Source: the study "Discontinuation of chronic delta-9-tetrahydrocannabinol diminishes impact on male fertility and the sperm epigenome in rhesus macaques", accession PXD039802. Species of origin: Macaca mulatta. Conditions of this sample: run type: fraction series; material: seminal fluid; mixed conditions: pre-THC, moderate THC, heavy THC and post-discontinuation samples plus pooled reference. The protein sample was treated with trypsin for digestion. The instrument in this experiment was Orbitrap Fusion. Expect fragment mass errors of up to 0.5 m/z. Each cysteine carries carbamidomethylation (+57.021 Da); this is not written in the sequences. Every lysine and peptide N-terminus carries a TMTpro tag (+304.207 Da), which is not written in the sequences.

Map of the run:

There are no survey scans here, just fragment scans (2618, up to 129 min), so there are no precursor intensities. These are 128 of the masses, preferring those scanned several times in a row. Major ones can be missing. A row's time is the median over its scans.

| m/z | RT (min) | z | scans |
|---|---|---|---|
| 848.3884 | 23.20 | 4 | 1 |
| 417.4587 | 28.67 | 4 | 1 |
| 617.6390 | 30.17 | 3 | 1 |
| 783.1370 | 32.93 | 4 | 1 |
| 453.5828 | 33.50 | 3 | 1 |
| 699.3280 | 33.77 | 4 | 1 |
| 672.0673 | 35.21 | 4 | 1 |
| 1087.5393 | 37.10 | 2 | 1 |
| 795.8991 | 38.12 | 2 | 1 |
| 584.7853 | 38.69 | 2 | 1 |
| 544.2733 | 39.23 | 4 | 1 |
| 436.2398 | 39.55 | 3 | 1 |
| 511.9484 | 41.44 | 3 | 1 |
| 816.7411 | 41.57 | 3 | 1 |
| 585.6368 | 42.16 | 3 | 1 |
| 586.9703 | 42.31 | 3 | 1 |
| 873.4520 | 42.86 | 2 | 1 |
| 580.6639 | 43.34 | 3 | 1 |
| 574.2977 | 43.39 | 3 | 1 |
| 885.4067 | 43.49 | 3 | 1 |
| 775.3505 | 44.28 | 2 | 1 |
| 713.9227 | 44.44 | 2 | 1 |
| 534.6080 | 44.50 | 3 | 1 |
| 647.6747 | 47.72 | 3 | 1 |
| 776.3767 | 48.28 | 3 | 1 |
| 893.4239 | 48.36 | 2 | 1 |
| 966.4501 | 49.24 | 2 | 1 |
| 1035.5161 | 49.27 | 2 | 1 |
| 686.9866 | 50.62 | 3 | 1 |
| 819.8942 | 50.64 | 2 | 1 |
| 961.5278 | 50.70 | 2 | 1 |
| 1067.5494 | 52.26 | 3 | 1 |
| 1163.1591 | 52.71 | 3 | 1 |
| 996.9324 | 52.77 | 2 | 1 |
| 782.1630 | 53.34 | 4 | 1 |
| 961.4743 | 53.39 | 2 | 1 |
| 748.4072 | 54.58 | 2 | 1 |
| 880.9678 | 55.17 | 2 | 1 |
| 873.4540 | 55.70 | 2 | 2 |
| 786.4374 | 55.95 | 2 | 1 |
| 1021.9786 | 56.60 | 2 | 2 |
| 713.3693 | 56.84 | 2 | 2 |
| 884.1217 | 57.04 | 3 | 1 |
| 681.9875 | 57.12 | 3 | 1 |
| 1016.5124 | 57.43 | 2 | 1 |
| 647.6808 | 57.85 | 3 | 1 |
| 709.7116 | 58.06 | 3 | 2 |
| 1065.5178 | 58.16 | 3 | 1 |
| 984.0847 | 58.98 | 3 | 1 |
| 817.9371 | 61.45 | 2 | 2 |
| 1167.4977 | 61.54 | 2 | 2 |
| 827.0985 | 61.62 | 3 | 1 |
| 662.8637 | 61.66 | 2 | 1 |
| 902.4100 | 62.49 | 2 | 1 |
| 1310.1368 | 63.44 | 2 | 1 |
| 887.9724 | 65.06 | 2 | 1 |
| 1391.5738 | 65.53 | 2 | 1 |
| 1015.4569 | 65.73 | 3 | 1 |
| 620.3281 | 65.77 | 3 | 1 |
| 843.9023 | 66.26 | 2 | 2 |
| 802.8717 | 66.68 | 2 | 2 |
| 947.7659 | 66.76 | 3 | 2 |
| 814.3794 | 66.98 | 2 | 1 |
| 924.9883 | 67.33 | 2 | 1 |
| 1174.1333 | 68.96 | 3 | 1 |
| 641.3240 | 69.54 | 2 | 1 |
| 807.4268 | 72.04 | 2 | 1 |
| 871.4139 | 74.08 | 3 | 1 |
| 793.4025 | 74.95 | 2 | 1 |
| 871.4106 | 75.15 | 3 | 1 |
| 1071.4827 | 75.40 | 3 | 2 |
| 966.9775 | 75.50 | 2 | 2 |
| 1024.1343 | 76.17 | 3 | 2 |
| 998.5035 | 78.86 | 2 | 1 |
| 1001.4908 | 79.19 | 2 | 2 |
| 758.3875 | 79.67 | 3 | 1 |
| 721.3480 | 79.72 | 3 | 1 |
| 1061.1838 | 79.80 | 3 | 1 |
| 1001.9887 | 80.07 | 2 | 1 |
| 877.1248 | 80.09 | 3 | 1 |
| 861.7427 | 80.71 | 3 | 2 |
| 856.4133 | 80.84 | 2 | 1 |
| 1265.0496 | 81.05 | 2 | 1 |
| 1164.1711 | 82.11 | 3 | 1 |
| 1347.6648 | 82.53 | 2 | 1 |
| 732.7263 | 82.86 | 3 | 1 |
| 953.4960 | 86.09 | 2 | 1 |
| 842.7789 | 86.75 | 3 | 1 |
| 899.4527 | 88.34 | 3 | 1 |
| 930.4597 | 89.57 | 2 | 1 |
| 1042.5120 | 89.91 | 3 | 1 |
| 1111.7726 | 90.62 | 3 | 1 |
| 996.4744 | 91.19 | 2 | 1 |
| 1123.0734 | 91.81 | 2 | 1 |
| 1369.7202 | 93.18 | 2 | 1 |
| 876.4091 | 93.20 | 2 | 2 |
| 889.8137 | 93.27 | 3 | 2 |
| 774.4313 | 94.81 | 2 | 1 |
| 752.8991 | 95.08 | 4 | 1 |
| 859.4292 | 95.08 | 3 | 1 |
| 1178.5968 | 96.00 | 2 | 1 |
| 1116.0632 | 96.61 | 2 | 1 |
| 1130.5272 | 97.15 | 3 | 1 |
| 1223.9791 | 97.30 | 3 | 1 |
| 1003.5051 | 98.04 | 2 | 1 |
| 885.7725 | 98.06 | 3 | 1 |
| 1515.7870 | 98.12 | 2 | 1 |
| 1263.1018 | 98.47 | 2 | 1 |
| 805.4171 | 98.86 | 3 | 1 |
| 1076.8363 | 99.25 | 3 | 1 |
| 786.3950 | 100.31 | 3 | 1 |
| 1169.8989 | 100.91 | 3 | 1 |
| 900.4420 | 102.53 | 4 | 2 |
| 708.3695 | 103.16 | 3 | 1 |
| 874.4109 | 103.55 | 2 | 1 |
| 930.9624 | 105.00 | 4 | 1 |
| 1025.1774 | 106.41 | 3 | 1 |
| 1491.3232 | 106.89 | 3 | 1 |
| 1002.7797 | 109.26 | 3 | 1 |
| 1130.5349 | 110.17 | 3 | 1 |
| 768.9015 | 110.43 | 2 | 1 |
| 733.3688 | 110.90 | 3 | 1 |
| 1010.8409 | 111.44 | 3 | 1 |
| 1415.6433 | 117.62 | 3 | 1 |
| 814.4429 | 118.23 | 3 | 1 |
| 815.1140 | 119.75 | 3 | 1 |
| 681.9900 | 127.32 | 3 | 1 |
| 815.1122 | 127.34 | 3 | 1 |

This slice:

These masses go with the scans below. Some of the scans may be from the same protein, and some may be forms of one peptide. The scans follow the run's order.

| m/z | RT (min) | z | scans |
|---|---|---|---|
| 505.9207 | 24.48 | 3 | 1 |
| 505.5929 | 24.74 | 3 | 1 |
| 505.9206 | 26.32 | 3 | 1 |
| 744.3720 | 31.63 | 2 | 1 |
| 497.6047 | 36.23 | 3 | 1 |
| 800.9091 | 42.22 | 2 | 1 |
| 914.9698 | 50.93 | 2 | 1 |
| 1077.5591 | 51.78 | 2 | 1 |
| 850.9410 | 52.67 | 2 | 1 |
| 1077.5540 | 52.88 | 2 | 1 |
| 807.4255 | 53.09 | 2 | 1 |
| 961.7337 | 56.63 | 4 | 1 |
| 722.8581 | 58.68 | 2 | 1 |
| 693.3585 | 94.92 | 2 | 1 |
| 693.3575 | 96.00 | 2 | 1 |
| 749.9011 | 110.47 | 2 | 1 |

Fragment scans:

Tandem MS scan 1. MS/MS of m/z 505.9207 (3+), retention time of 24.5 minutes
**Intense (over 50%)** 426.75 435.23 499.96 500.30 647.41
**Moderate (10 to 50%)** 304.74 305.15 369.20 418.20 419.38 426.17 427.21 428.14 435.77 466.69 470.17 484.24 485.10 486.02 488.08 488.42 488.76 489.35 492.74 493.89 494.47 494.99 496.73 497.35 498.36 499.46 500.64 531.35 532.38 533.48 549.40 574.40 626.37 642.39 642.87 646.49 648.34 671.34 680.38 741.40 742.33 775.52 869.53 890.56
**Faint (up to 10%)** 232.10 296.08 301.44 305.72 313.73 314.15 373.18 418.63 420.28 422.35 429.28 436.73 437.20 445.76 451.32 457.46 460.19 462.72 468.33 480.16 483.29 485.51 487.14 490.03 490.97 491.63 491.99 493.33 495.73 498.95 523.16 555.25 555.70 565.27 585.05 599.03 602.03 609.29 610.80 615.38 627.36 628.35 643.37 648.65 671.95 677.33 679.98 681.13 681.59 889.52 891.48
Sequences that fit:
#1 NLN[+0.9840]QDQEHGR, probability 95%
Interpreted peaks:
  369.20 y3
  498.36 y4
  626.37 y5
  313.73 y5²⁺
  741.40 y6
  869.53 y7
  435.23 y7²⁺
  492.74 y8²⁺
  549.40 y9²⁺
  419.38 b1
  532.38 b2
  647.41 b3
  775.52 b4
  890.56 b5
  445.76 b5²⁺
  574.40 b7²⁺
  642.87 b8²⁺
  671.34 b9²⁺
  609.29 y5-NH3
  499.96 parent-H2O³⁺
  420.28 b1 13C
  533.48 b2 13C
  627.36 y5 13C
  648.34 b3 13C
  891.48 b5 13C

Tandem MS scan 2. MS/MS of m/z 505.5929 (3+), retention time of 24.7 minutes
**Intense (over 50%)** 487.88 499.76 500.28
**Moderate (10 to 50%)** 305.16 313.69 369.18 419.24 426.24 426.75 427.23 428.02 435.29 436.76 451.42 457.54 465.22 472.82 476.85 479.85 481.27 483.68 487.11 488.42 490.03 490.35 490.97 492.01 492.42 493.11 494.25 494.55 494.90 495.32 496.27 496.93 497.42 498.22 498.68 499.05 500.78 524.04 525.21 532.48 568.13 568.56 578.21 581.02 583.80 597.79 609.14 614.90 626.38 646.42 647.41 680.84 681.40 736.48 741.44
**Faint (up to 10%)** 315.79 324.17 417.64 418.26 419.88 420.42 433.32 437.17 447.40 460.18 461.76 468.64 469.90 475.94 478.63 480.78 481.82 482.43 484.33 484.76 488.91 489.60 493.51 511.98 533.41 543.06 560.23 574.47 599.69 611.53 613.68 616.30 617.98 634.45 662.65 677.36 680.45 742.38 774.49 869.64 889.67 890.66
Compared with scan 1, this peptide measures about 0.98 Da lighter. Recurring here: scan 1's b2, y3, y4, y5, y5²⁺, y6, y7 and y7²⁺.
Sequences that fit:
#1 NLNQDQEHGR, probability 98%
Interpreted peaks:
  369.18 y3
  498.22 y4
  626.38 y5
  313.69 y5²⁺
  741.44 y6
  869.64 y7
  435.29 y7²⁺
  492.01 y8²⁺
  419.24 b1
  532.48 b2
  646.42 b3
  774.49 b4
  889.67 b5
  499.76 parent-H2O³⁺
  533.41 b2 13C
  742.38 y6 13C

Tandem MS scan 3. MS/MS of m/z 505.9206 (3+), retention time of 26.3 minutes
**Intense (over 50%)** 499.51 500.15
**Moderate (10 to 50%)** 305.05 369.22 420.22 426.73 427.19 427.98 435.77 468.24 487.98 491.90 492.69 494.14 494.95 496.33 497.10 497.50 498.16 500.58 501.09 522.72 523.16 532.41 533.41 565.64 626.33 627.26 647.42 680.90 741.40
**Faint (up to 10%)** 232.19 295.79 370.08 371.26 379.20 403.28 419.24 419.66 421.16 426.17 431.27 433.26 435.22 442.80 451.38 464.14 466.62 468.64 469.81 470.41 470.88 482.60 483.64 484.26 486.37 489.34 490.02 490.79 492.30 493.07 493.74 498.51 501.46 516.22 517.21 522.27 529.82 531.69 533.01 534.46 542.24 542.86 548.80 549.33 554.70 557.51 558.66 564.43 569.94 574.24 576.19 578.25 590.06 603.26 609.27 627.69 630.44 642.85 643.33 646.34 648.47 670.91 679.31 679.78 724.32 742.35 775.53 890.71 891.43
The same precursor as scan 1, but 2 min later. Shared peaks include that scan's b8²⁺, y3, y4, y5, y6, y7²⁺, y8²⁺ and y9²⁺.
Sequences that fit:
#1 NLN[+0.9840]QDQEHGR, probability 50%
#2 N[+0.9840]LNQDQEHGR, probability 40%
Interpreted peaks (first sequence):
  232.19 y2
  369.22 y3
  498.16 y4
  626.33 y5
  741.40 y6
  435.22 y7²⁺
  492.69 y8²⁺
  549.33 y9²⁺
  419.24 b1
  532.41 b2
  647.42 b3
  775.53 b4
  574.24 b7²⁺
  642.85 b8²⁺
  500.15 parent-H2O³⁺
  370.08 y3 13C
  648.47 b3 13C
  742.35 y6 13C

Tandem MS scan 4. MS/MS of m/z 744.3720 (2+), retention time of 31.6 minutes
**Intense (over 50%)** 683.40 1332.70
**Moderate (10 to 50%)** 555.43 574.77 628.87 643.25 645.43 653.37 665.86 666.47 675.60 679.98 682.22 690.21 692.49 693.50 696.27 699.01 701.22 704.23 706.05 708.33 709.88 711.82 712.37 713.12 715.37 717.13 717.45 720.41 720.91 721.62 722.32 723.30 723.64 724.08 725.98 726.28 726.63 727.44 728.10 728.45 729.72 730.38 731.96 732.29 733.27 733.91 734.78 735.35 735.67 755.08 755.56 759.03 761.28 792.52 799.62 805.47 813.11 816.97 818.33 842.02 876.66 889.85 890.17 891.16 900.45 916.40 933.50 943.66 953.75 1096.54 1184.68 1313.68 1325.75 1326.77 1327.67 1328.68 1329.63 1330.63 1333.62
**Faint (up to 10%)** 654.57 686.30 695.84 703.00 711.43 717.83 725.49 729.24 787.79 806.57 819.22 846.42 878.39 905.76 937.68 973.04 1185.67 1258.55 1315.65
Sequences that fit:
#1 SYQPSSTEER, probability 98%
Interpreted peaks:
  708.33 y6
  805.47 y7
  933.50 y8
  1096.54 y9
  555.43 b2
  683.40 b3
  1184.68 b8
  1313.68 b9
  666.47 b3-NH3
  735.67 parent-H2O²⁺
  806.57 y7 13C
  1185.67 b8 13C

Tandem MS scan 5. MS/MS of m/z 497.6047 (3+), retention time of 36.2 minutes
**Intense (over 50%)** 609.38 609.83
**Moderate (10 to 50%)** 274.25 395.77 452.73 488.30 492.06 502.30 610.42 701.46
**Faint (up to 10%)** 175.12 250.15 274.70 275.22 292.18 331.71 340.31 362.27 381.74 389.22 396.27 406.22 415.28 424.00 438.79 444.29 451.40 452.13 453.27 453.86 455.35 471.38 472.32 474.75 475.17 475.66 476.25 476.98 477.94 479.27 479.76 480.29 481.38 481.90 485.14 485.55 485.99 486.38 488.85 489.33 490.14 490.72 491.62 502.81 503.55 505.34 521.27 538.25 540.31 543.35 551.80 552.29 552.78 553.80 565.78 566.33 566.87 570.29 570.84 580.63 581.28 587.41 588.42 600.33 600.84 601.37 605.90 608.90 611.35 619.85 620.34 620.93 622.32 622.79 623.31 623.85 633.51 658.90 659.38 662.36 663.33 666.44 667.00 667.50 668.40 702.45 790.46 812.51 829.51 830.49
Sequences that fit:
#1 GHYQNVVDVR, probability 99%
Interpreted peaks:
  274.25 y2
  389.22 y3
  488.30 y4
  587.41 y5
  701.46 y6
  829.51 y7
  362.27 b1
  662.36 b3
  395.77 b4²⁺
  452.73 b5²⁺
  502.30 b6²⁺
  551.80 b7²⁺
  609.38 b8²⁺
  658.90 b9²⁺
  471.38 a2
  492.06 parent-H2O³⁺
  588.42 y5 13C
  663.33 b3 13C
  702.45 y6 13C
  830.49 y7 13C

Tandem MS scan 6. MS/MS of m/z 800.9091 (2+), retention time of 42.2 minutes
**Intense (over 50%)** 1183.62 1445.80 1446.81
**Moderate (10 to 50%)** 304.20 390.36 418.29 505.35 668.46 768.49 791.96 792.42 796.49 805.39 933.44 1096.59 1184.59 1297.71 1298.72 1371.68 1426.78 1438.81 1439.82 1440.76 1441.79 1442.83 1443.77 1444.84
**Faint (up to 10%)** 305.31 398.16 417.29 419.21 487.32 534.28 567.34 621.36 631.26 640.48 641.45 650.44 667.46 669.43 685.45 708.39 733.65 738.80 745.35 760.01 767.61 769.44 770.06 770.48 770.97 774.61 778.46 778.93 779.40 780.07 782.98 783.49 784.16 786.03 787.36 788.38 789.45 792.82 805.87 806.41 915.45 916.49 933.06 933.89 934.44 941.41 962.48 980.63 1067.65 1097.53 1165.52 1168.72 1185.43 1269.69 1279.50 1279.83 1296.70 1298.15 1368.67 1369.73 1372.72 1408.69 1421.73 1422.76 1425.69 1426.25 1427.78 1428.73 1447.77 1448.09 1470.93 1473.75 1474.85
Compared with scan 4, the neutral mass is about 113.07 Da heavier. Recurring here: that scan's y6, y7, y8 and y9. Moved by the same mass: scan 4's b2 to 668.46 (b3 here), b3 to 796.49 (b4 here), b8 to 1297.71 (b9 here), b9 to 1426.78 (b10 here).
Sequences that fit:
#1 ISYQPSSTEER, probability 99%
Interpreted peaks:
  304.20 y2
  534.28 y4
  621.36 y5
  708.39 y6
  805.39 y7
  933.44 y8
  1096.59 y9
  1183.62 y10
  418.29 b1
  505.35 b2
  668.46 b3
  796.49 b4
  980.63 b6
  1067.65 b7
  1168.72 b8
  1297.71 b9
  1426.78 b10
  787.36 y7-H2O
  788.38 y7-NH3
  915.45 y8-H2O
  916.49 y8-NH3
  1165.52 y10-H2O
  487.32 b2-H2O
  650.44 b3-H2O
  778.46 b4-H2O
  962.48 b6-H2O
  1408.69 b10-H2O
  390.36 a1
  640.48 a3
  768.49 a4
  1269.69 a9
  791.96 parent-H2O²⁺
  419.21 b1 13C
  669.43 b3 13C
  789.45 y7-NH3 13C
  1097.53 y9 13C
  1184.59 y10 13C
  1427.78 b10 13C

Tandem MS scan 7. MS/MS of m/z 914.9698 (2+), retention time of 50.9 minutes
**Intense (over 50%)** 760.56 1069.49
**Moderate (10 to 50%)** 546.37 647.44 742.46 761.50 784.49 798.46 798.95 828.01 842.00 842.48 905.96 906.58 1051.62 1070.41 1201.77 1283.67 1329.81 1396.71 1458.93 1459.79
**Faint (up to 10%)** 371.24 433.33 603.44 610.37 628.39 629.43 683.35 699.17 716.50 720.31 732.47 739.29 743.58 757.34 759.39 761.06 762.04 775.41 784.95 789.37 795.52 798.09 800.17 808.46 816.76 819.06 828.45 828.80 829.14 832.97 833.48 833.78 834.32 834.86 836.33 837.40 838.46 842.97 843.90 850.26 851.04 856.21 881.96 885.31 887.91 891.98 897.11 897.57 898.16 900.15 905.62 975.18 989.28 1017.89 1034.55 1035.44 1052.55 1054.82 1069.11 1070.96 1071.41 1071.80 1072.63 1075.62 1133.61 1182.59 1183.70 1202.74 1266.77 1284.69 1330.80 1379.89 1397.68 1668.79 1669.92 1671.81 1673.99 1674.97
Sequences that fit:
#1 QITIPSQEQEHSQ, probability 99%
Interpreted peaks:
  371.24 y3
  628.39 y5
  757.34 y6
  1069.49 y9
  1182.59 y10
  1283.67 y11
  1396.71 y12
  433.33 b1
  546.37 b2
  647.44 b3
  760.56 b4
  1072.63 b7
  1201.77 b8
  1329.81 b9
  1458.93 b10
  798.46 b11²⁺
  842.00 b12²⁺
  610.37 y5-H2O
  739.29 y6-H2O
  742.46 b4-H2O
  732.47 a4
  905.96 parent-H2O²⁺
  1070.41 y9 13C
  1202.74 b8 13C
  1284.69 y11 13C
  1330.80 b9 13C
  1397.68 y12 13C
  1459.79 b10 13C

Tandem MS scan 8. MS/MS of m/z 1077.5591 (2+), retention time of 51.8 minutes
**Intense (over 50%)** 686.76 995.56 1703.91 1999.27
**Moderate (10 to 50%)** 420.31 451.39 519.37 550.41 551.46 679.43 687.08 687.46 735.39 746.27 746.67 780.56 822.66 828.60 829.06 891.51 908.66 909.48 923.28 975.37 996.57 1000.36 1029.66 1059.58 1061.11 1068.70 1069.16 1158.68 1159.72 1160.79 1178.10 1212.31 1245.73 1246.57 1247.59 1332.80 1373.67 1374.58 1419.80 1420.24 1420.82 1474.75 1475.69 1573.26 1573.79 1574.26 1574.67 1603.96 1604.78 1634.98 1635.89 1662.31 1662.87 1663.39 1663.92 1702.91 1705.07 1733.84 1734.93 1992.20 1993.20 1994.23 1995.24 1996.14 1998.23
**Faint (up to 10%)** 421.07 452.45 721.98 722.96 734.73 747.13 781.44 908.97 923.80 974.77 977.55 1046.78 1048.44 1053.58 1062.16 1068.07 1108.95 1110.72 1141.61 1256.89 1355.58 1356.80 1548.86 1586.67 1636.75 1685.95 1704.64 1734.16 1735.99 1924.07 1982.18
Sequences that fit:
#1 DVSQ[+0.9840]SSSYSQTEVK, probability 98%
Interpreted peaks:
  451.39 y1
  550.41 y2
  679.43 y3
  780.56 y4
  908.66 y5
  995.56 y6
  1158.68 y7
  1245.73 y8
  1332.80 y9
  1419.80 y10
  1548.86 y11
  1635.89 y12
  1734.93 y13
  420.31 b1
  519.37 b2
  735.39 b4
  909.48 b6
  1159.72 b8
  1475.69 b11
  1604.78 b12
  1703.91 b13
  891.51 b6-H2O
  1141.61 b8-H2O
  1068.70 parent-H2O²⁺
  452.45 y1 13C
  551.46 y2 13C
  781.44 y4 13C
  1160.79 b8 13C
  1636.75 y12 13C
  1735.99 y13 13C

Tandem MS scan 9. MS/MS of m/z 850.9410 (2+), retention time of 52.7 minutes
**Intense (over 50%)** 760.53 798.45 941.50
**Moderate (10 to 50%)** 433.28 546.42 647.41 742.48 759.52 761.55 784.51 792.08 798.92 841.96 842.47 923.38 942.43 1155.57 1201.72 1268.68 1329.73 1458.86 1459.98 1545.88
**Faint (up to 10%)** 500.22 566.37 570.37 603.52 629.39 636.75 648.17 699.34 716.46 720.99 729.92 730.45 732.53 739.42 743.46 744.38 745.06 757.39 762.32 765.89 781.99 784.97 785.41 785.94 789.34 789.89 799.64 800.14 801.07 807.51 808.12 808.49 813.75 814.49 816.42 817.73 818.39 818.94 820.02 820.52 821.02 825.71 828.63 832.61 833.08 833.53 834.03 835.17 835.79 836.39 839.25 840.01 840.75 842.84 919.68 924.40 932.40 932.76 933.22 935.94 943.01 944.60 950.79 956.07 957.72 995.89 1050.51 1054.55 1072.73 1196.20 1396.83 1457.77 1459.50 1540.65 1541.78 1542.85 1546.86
Compared with scan 7, the neutral mass is about 128.06 Da lighter. The peaks in common include that scan's b2, b3, b4, b7, b8, b9, b10 and b11²⁺. Shifted by that mass: that scan's y5 to 500.22 (y4 here), y9 to 941.50 (y8 here), y10 to 1054.55 (y9 here), y11 to 1155.57 (y10 here), y12 to 1268.68 (y11 here).
Sequences that fit:
#1 QITIPSQEQEHS, probability 99%
Interpreted peaks:
  500.22 y4
  757.39 y6
  941.50 y8
  1054.55 y9
  1155.57 y10
  1268.68 y11
  433.28 b1
  546.42 b2
  647.41 b3
  760.53 b4
  944.60 b6
  1072.73 b7
  1201.72 b8
  1329.73 b9
  1458.86 b10
  798.45 b11²⁺
  739.42 y6-H2O
  923.38 y8-H2O
  742.48 b4-H2O
  732.53 a4
  841.96 parent-H2O²⁺
  761.55 b4 13C
  942.43 y8 13C

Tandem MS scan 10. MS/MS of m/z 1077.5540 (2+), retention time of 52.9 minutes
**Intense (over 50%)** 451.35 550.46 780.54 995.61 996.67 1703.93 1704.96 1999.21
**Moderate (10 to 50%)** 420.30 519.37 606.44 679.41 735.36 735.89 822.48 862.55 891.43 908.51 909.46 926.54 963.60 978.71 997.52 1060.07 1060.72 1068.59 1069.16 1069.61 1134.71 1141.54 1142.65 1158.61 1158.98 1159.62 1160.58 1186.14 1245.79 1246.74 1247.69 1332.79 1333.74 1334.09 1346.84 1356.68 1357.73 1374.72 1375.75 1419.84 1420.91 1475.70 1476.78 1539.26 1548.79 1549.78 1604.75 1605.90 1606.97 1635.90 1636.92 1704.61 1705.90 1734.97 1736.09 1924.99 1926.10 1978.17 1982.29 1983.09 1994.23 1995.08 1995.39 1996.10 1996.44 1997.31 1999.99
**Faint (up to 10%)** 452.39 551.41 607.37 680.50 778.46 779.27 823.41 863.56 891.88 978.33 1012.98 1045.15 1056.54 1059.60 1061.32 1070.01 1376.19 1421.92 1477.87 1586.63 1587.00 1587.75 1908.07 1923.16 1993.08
The same precursor as scan 8. The peaks in common include that scan's y6, y7, y8, y9, y10, y11, y12 and y13.
Sequences that fit:
#1 DVSQ[+0.9840]SSSYSQTEVK, probability 98%
Interpreted peaks:
  451.35 y1
  550.46 y2
  679.41 y3
  780.54 y4
  908.51 y5
  995.61 y6
  1158.61 y7
  1245.79 y8
  1332.79 y9
  1419.84 y10
  1548.79 y11
  1635.90 y12
  1734.97 y13
  420.30 b1
  519.37 b2
  606.44 b3
  735.36 b4
  822.48 b5
  909.46 b6
  996.67 b7
  1159.62 b8
  1246.74 b9
  1374.72 b10
  1475.70 b11
  1604.75 b12
  1703.93 b13
  891.43 b6-H2O
  1356.68 b10-H2O
  1068.59 parent-H2O²⁺
  452.39 y1 13C
  551.41 y2 13C
  680.50 y3 13C
  823.41 b5 13C
  997.52 b7 13C
  1160.58 b8 13C
  1247.69 b9 13C
  1333.74 y9 13C
  1357.73 b10-H2O 13C
  1375.75 b10 13C
  1420.91 y10 13C
  1549.78 y11 13C
  1605.90 b12 13C
  1636.92 y12 13C
  1736.09 y13 13C

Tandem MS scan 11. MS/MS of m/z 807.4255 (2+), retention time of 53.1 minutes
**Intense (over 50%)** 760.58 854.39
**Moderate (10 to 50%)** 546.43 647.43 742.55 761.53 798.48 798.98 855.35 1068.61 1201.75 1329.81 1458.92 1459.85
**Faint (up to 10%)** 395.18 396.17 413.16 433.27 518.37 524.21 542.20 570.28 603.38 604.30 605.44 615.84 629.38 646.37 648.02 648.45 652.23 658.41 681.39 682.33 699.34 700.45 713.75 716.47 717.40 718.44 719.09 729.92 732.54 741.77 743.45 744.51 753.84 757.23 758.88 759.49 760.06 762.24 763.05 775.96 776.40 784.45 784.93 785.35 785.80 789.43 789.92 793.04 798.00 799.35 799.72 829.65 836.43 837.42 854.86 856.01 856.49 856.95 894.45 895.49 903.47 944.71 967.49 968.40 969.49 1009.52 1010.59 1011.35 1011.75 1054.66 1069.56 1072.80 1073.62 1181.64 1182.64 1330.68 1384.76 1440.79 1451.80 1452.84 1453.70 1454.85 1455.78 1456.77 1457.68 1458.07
Relative to scan 9, the neutral mass is about 87.03 Da lighter. Shared peaks include scan 9's b2, b3, b4, b6, b7, b8, b9 and b10. Shifted by that mass: that scan's y8 to 854.39 (y7 here), y9 to 967.49 (y8 here), y10 to 1068.61 (y9 here), y11 to 1181.64 (y10 here).
Sequences that fit:
#1 QITIPSQEQEH, probability 99%
Interpreted peaks:
  542.20 y4
  854.39 y7
  967.49 y8
  1068.61 y9
  1181.64 y10
  433.27 b1
  546.43 b2
  647.43 b3
  760.58 b4
  944.71 b6
  1072.80 b7
  1201.75 b8
  1329.81 b9
  1458.92 b10
  395.18 y3-H2O
  396.17 y3-NH3
  524.21 y4-H2O
  836.43 y7-H2O
  629.38 b3-H2O
  742.55 b4-H2O
  1054.66 b7-H2O
  1440.79 b10-H2O
  518.37 a2
  732.54 a4
  798.48 parent-H2O²⁺
  761.53 b4 13C
  968.40 y8 13C
  1069.56 y9 13C
  1073.62 b7 13C
  1182.64 y10 13C
  1330.68 b9 13C
  1459.85 b10 13C

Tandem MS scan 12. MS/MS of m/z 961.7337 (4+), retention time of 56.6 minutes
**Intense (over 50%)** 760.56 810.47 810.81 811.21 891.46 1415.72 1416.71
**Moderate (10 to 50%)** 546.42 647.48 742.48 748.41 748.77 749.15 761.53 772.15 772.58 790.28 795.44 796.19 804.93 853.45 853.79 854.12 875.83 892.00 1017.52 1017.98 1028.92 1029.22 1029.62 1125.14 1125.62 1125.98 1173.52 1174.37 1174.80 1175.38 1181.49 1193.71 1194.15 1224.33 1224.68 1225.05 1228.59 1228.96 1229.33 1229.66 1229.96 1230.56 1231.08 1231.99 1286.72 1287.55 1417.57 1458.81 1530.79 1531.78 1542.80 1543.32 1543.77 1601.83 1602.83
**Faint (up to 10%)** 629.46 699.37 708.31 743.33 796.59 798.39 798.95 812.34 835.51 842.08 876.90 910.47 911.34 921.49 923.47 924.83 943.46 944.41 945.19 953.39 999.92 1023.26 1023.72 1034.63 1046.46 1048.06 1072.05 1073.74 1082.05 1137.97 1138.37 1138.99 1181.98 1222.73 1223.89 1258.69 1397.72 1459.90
Against scan 7, the neutral mass is about 2014.98 Da heavier. Shared peaks include that scan's b2, b3, b4, b10 and b12²⁺.
Sequences that fit:
#1 QITIPSQEQEHSQKAN[+0.9840]EISYQSSSTEER, probability 85%
#2 QITIPSQEQEHSQKANEISYQ[+0.9840]SSSTEER, probability 5%
Interpreted peaks (first sequence):
  795.44 y7
  923.47 y8
  1173.52 y10
  1286.72 y11
  1415.72 y12
  1530.79 y13
  1601.83 y14
  1125.14 y17²⁺
  1193.71 y18²⁺
  924.83 y21³⁺
  1542.80 y24²⁺
  1029.22 y24³⁺
  546.42 b2
  647.48 b3
  760.56 b4
  1458.81 b10
  842.08 b12²⁺
  772.15 b15³⁺
  810.81 b16³⁺
  891.46 b18³⁺
  1397.72 y12-H2O
  629.46 b3-H2O
  1017.52 y15²⁺ or b21³⁺
  761.53 b4 13C
  1174.37 y10 13C
  1287.55 y11 13C
  1416.71 y12 13C
  1459.90 b10 13C
  1531.78 y13 13C
  1602.83 y14 13C

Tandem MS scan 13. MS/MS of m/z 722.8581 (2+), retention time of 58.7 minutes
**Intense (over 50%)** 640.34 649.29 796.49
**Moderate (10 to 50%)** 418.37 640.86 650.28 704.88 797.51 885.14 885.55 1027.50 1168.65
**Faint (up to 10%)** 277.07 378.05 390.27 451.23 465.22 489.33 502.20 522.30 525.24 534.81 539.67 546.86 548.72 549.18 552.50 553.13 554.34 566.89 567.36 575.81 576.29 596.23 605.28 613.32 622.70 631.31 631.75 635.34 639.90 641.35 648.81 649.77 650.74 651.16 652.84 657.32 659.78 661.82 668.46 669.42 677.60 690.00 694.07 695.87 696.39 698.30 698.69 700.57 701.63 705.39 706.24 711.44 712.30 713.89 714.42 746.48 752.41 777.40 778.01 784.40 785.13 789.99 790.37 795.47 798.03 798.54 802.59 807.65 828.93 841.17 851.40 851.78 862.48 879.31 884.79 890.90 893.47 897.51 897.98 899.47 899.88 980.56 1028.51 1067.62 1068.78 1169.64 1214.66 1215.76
Compared with scan 6, the neutral mass is about 156.10 Da lighter. Recurring here: scan 6's b1, b3, b4, b6, b7 and b8. Shifted by that mass: scan 6's y5 to 465.22 (y4 here), y7 to 649.29 (y6 here), y8 to 777.40 (y7 here), y10 to 1027.50 (y9 here).
Sequences that fit:
#1 ISYQPSSTEE, probability 99%
Interpreted peaks:
  277.07 y2
  465.22 y4
  649.29 y6
  777.40 y7
  1027.50 y9
  418.37 b1
  668.46 b3
  796.49 b4
  893.47 b5
  980.56 b6
  1067.62 b7
  1168.65 b8
  631.31 y6-H2O
  640.34 a3
  669.42 b3 13C
  797.51 b4 13C
  1028.51 y9 13C
  1068.78 b7 13C
  1169.64 b8 13C

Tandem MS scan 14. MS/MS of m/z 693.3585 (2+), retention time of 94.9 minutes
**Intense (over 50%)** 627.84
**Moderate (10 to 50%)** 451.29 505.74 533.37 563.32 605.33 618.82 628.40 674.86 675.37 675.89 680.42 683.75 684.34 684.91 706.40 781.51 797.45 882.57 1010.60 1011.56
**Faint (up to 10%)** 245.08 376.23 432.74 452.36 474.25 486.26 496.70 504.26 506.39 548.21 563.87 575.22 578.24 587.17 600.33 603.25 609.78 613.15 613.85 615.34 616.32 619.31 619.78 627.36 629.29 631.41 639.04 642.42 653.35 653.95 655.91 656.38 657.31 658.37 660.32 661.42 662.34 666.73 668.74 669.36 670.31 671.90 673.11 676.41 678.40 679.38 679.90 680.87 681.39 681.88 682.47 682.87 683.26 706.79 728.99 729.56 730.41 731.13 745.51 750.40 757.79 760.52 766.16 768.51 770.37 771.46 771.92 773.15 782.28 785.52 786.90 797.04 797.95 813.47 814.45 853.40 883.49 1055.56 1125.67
Sequences that fit:
#1 DIFTTQDEL, probability 99%
Interpreted peaks:
  376.23 y3
  504.26 y4
  605.33 y5
  706.40 y6
  853.40 y7
  533.37 b2
  680.42 b3
  781.51 b4
  882.57 b5
  1010.60 b6
  1125.67 b7
  486.26 y4-H2O
  684.34 parent-H2O²⁺
  883.49 b5 13C
  1011.56 b6 13C

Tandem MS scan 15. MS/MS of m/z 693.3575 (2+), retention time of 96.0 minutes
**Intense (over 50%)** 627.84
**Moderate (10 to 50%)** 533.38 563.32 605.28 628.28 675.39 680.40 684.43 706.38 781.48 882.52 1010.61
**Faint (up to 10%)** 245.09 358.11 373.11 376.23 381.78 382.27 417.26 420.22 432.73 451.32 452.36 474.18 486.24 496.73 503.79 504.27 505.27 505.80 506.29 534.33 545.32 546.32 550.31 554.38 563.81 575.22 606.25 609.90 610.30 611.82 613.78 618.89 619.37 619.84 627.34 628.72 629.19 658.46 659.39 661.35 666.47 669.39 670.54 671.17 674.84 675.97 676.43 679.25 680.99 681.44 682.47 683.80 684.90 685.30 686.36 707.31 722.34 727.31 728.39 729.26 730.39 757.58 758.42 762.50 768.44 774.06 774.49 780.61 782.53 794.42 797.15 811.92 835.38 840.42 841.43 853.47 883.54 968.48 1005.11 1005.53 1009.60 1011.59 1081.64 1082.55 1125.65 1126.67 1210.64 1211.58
Same precursor as scan 14. Recurring here: scan 14's b5, b6, b7, y3, y4, y5, y6 and y7.
Sequences that fit:
#1 DIFTTQDEL, probability 99%
Interpreted peaks:
  376.23 y3
  504.27 y4
  605.28 y5
  706.38 y6
  853.47 y7
  420.22 b1
  533.38 b2
  680.40 b3
  781.48 b4
  882.52 b5
  1010.61 b6
  1125.65 b7
  486.24 y4-H2O
  835.38 y7-H2O
  684.43 parent-H2O²⁺
  505.27 y4 13C
  534.33 b2 13C
  606.25 y5 13C
  707.31 y6 13C
  782.53 b4 13C
  883.54 b5 13C
  1011.59 b6 13C
  1126.67 b7 13C

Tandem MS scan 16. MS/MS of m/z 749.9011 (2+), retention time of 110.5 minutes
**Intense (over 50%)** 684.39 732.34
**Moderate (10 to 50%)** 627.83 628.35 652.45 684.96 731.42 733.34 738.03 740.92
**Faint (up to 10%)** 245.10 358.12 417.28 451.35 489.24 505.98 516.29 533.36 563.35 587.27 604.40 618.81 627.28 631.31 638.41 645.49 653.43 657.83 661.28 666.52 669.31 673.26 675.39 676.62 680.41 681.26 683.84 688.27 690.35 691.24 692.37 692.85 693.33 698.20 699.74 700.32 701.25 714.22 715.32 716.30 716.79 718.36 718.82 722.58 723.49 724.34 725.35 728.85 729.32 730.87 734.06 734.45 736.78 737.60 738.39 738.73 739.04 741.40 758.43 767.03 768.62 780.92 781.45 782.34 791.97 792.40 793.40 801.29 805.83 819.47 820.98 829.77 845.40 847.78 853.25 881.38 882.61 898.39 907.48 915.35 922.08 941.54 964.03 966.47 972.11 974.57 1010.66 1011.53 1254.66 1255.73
Against scan 14, the neutral mass is about 113.09 Da heavier. Recurring here: that scan's b2, b3, b4, b5 and b6. Shifted by that mass: scan 14's y5 to 718.36 (y6 here), y6 to 819.47 (y7 here), y7 to 966.47 (y8 here).
Sequences that fit:
#1 DIFTTQDELL, probability 85%
Interpreted peaks:
  718.36 y6
  819.47 y7
  966.47 y8
  533.36 b2
  680.41 b3
  781.45 b4
  882.61 b5
  1010.66 b6
  1254.66 b8
  652.45 a3
  740.92 parent-H2O²⁺
  681.26 b3 13C
  782.34 b4 13C
  1011.53 b6 13C
  1255.73 b8 13C

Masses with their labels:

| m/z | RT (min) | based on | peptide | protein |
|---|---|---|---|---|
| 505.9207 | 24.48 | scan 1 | NLN[+0.9840]QDQEHGR | Semenogelin II (A0A5F8AN13) |
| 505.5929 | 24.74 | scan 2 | NLNQDQEHGR | Semenogelin II (A0A5F8AN13) |
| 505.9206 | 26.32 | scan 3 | NLN[+0.9840]QDQEHGR (site uncertain) | Semenogelin II (A0A5F8AN13) |
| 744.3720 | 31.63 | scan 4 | SYQPSSTEER | Semenogelin II (A0A5F8AN13) |
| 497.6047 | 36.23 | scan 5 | GHYQNVVDVR | Semenogelin II (A0A5F8AN13) |
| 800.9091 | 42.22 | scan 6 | ISYQPSSTEER | Semenogelin II (A0A5F8AN13) |
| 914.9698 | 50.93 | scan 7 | QITIPSQEQEHSQ | Semenogelin II (A0A5F8AN13) |
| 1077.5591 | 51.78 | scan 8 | DVSQ[+0.9840]SSSYSQTEVK | Semenogelin II (A0A5F8AN13) |
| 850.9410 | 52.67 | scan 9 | QITIPSQEQEHS | Semenogelin II (A0A5F8AN13) |
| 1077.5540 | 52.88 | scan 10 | DVSQ[+0.9840]SSSYSQTEVK | Semenogelin II (A0A5F8AN13) |
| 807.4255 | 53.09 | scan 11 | QITIPSQEQEH | Semenogelin II (A0A5F8AN13) |
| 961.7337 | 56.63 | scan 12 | QITIPSQEQEHSQKAN[+0.9840]EISYQSSSTEER (site uncertain) | Semenogelin II (A0A5F8AN13) |
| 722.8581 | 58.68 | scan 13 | ISYQPSSTEE | Semenogelin II (A0A5F8AN13) |
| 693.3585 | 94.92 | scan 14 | DIFTTQDEL | Semenogelin II (A0A5F8AN13) |
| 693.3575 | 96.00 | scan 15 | DIFTTQDEL | Semenogelin II (A0A5F8AN13) |
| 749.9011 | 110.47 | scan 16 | DIFTTQDELL | Semenogelin II (A0A5F8AN13) |

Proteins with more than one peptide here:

- Scans 1, 2, 3, 4, 5, 6, 7, 8, 9, 10, 11, 12, 13, 14, 15 and 16: 12 peptides of Semenogelin II (A0A5F8AN13). These scans cover residues 212-221, 246-255, 266-275, 280-290, 302-315 and 323-350 of its 756 residues.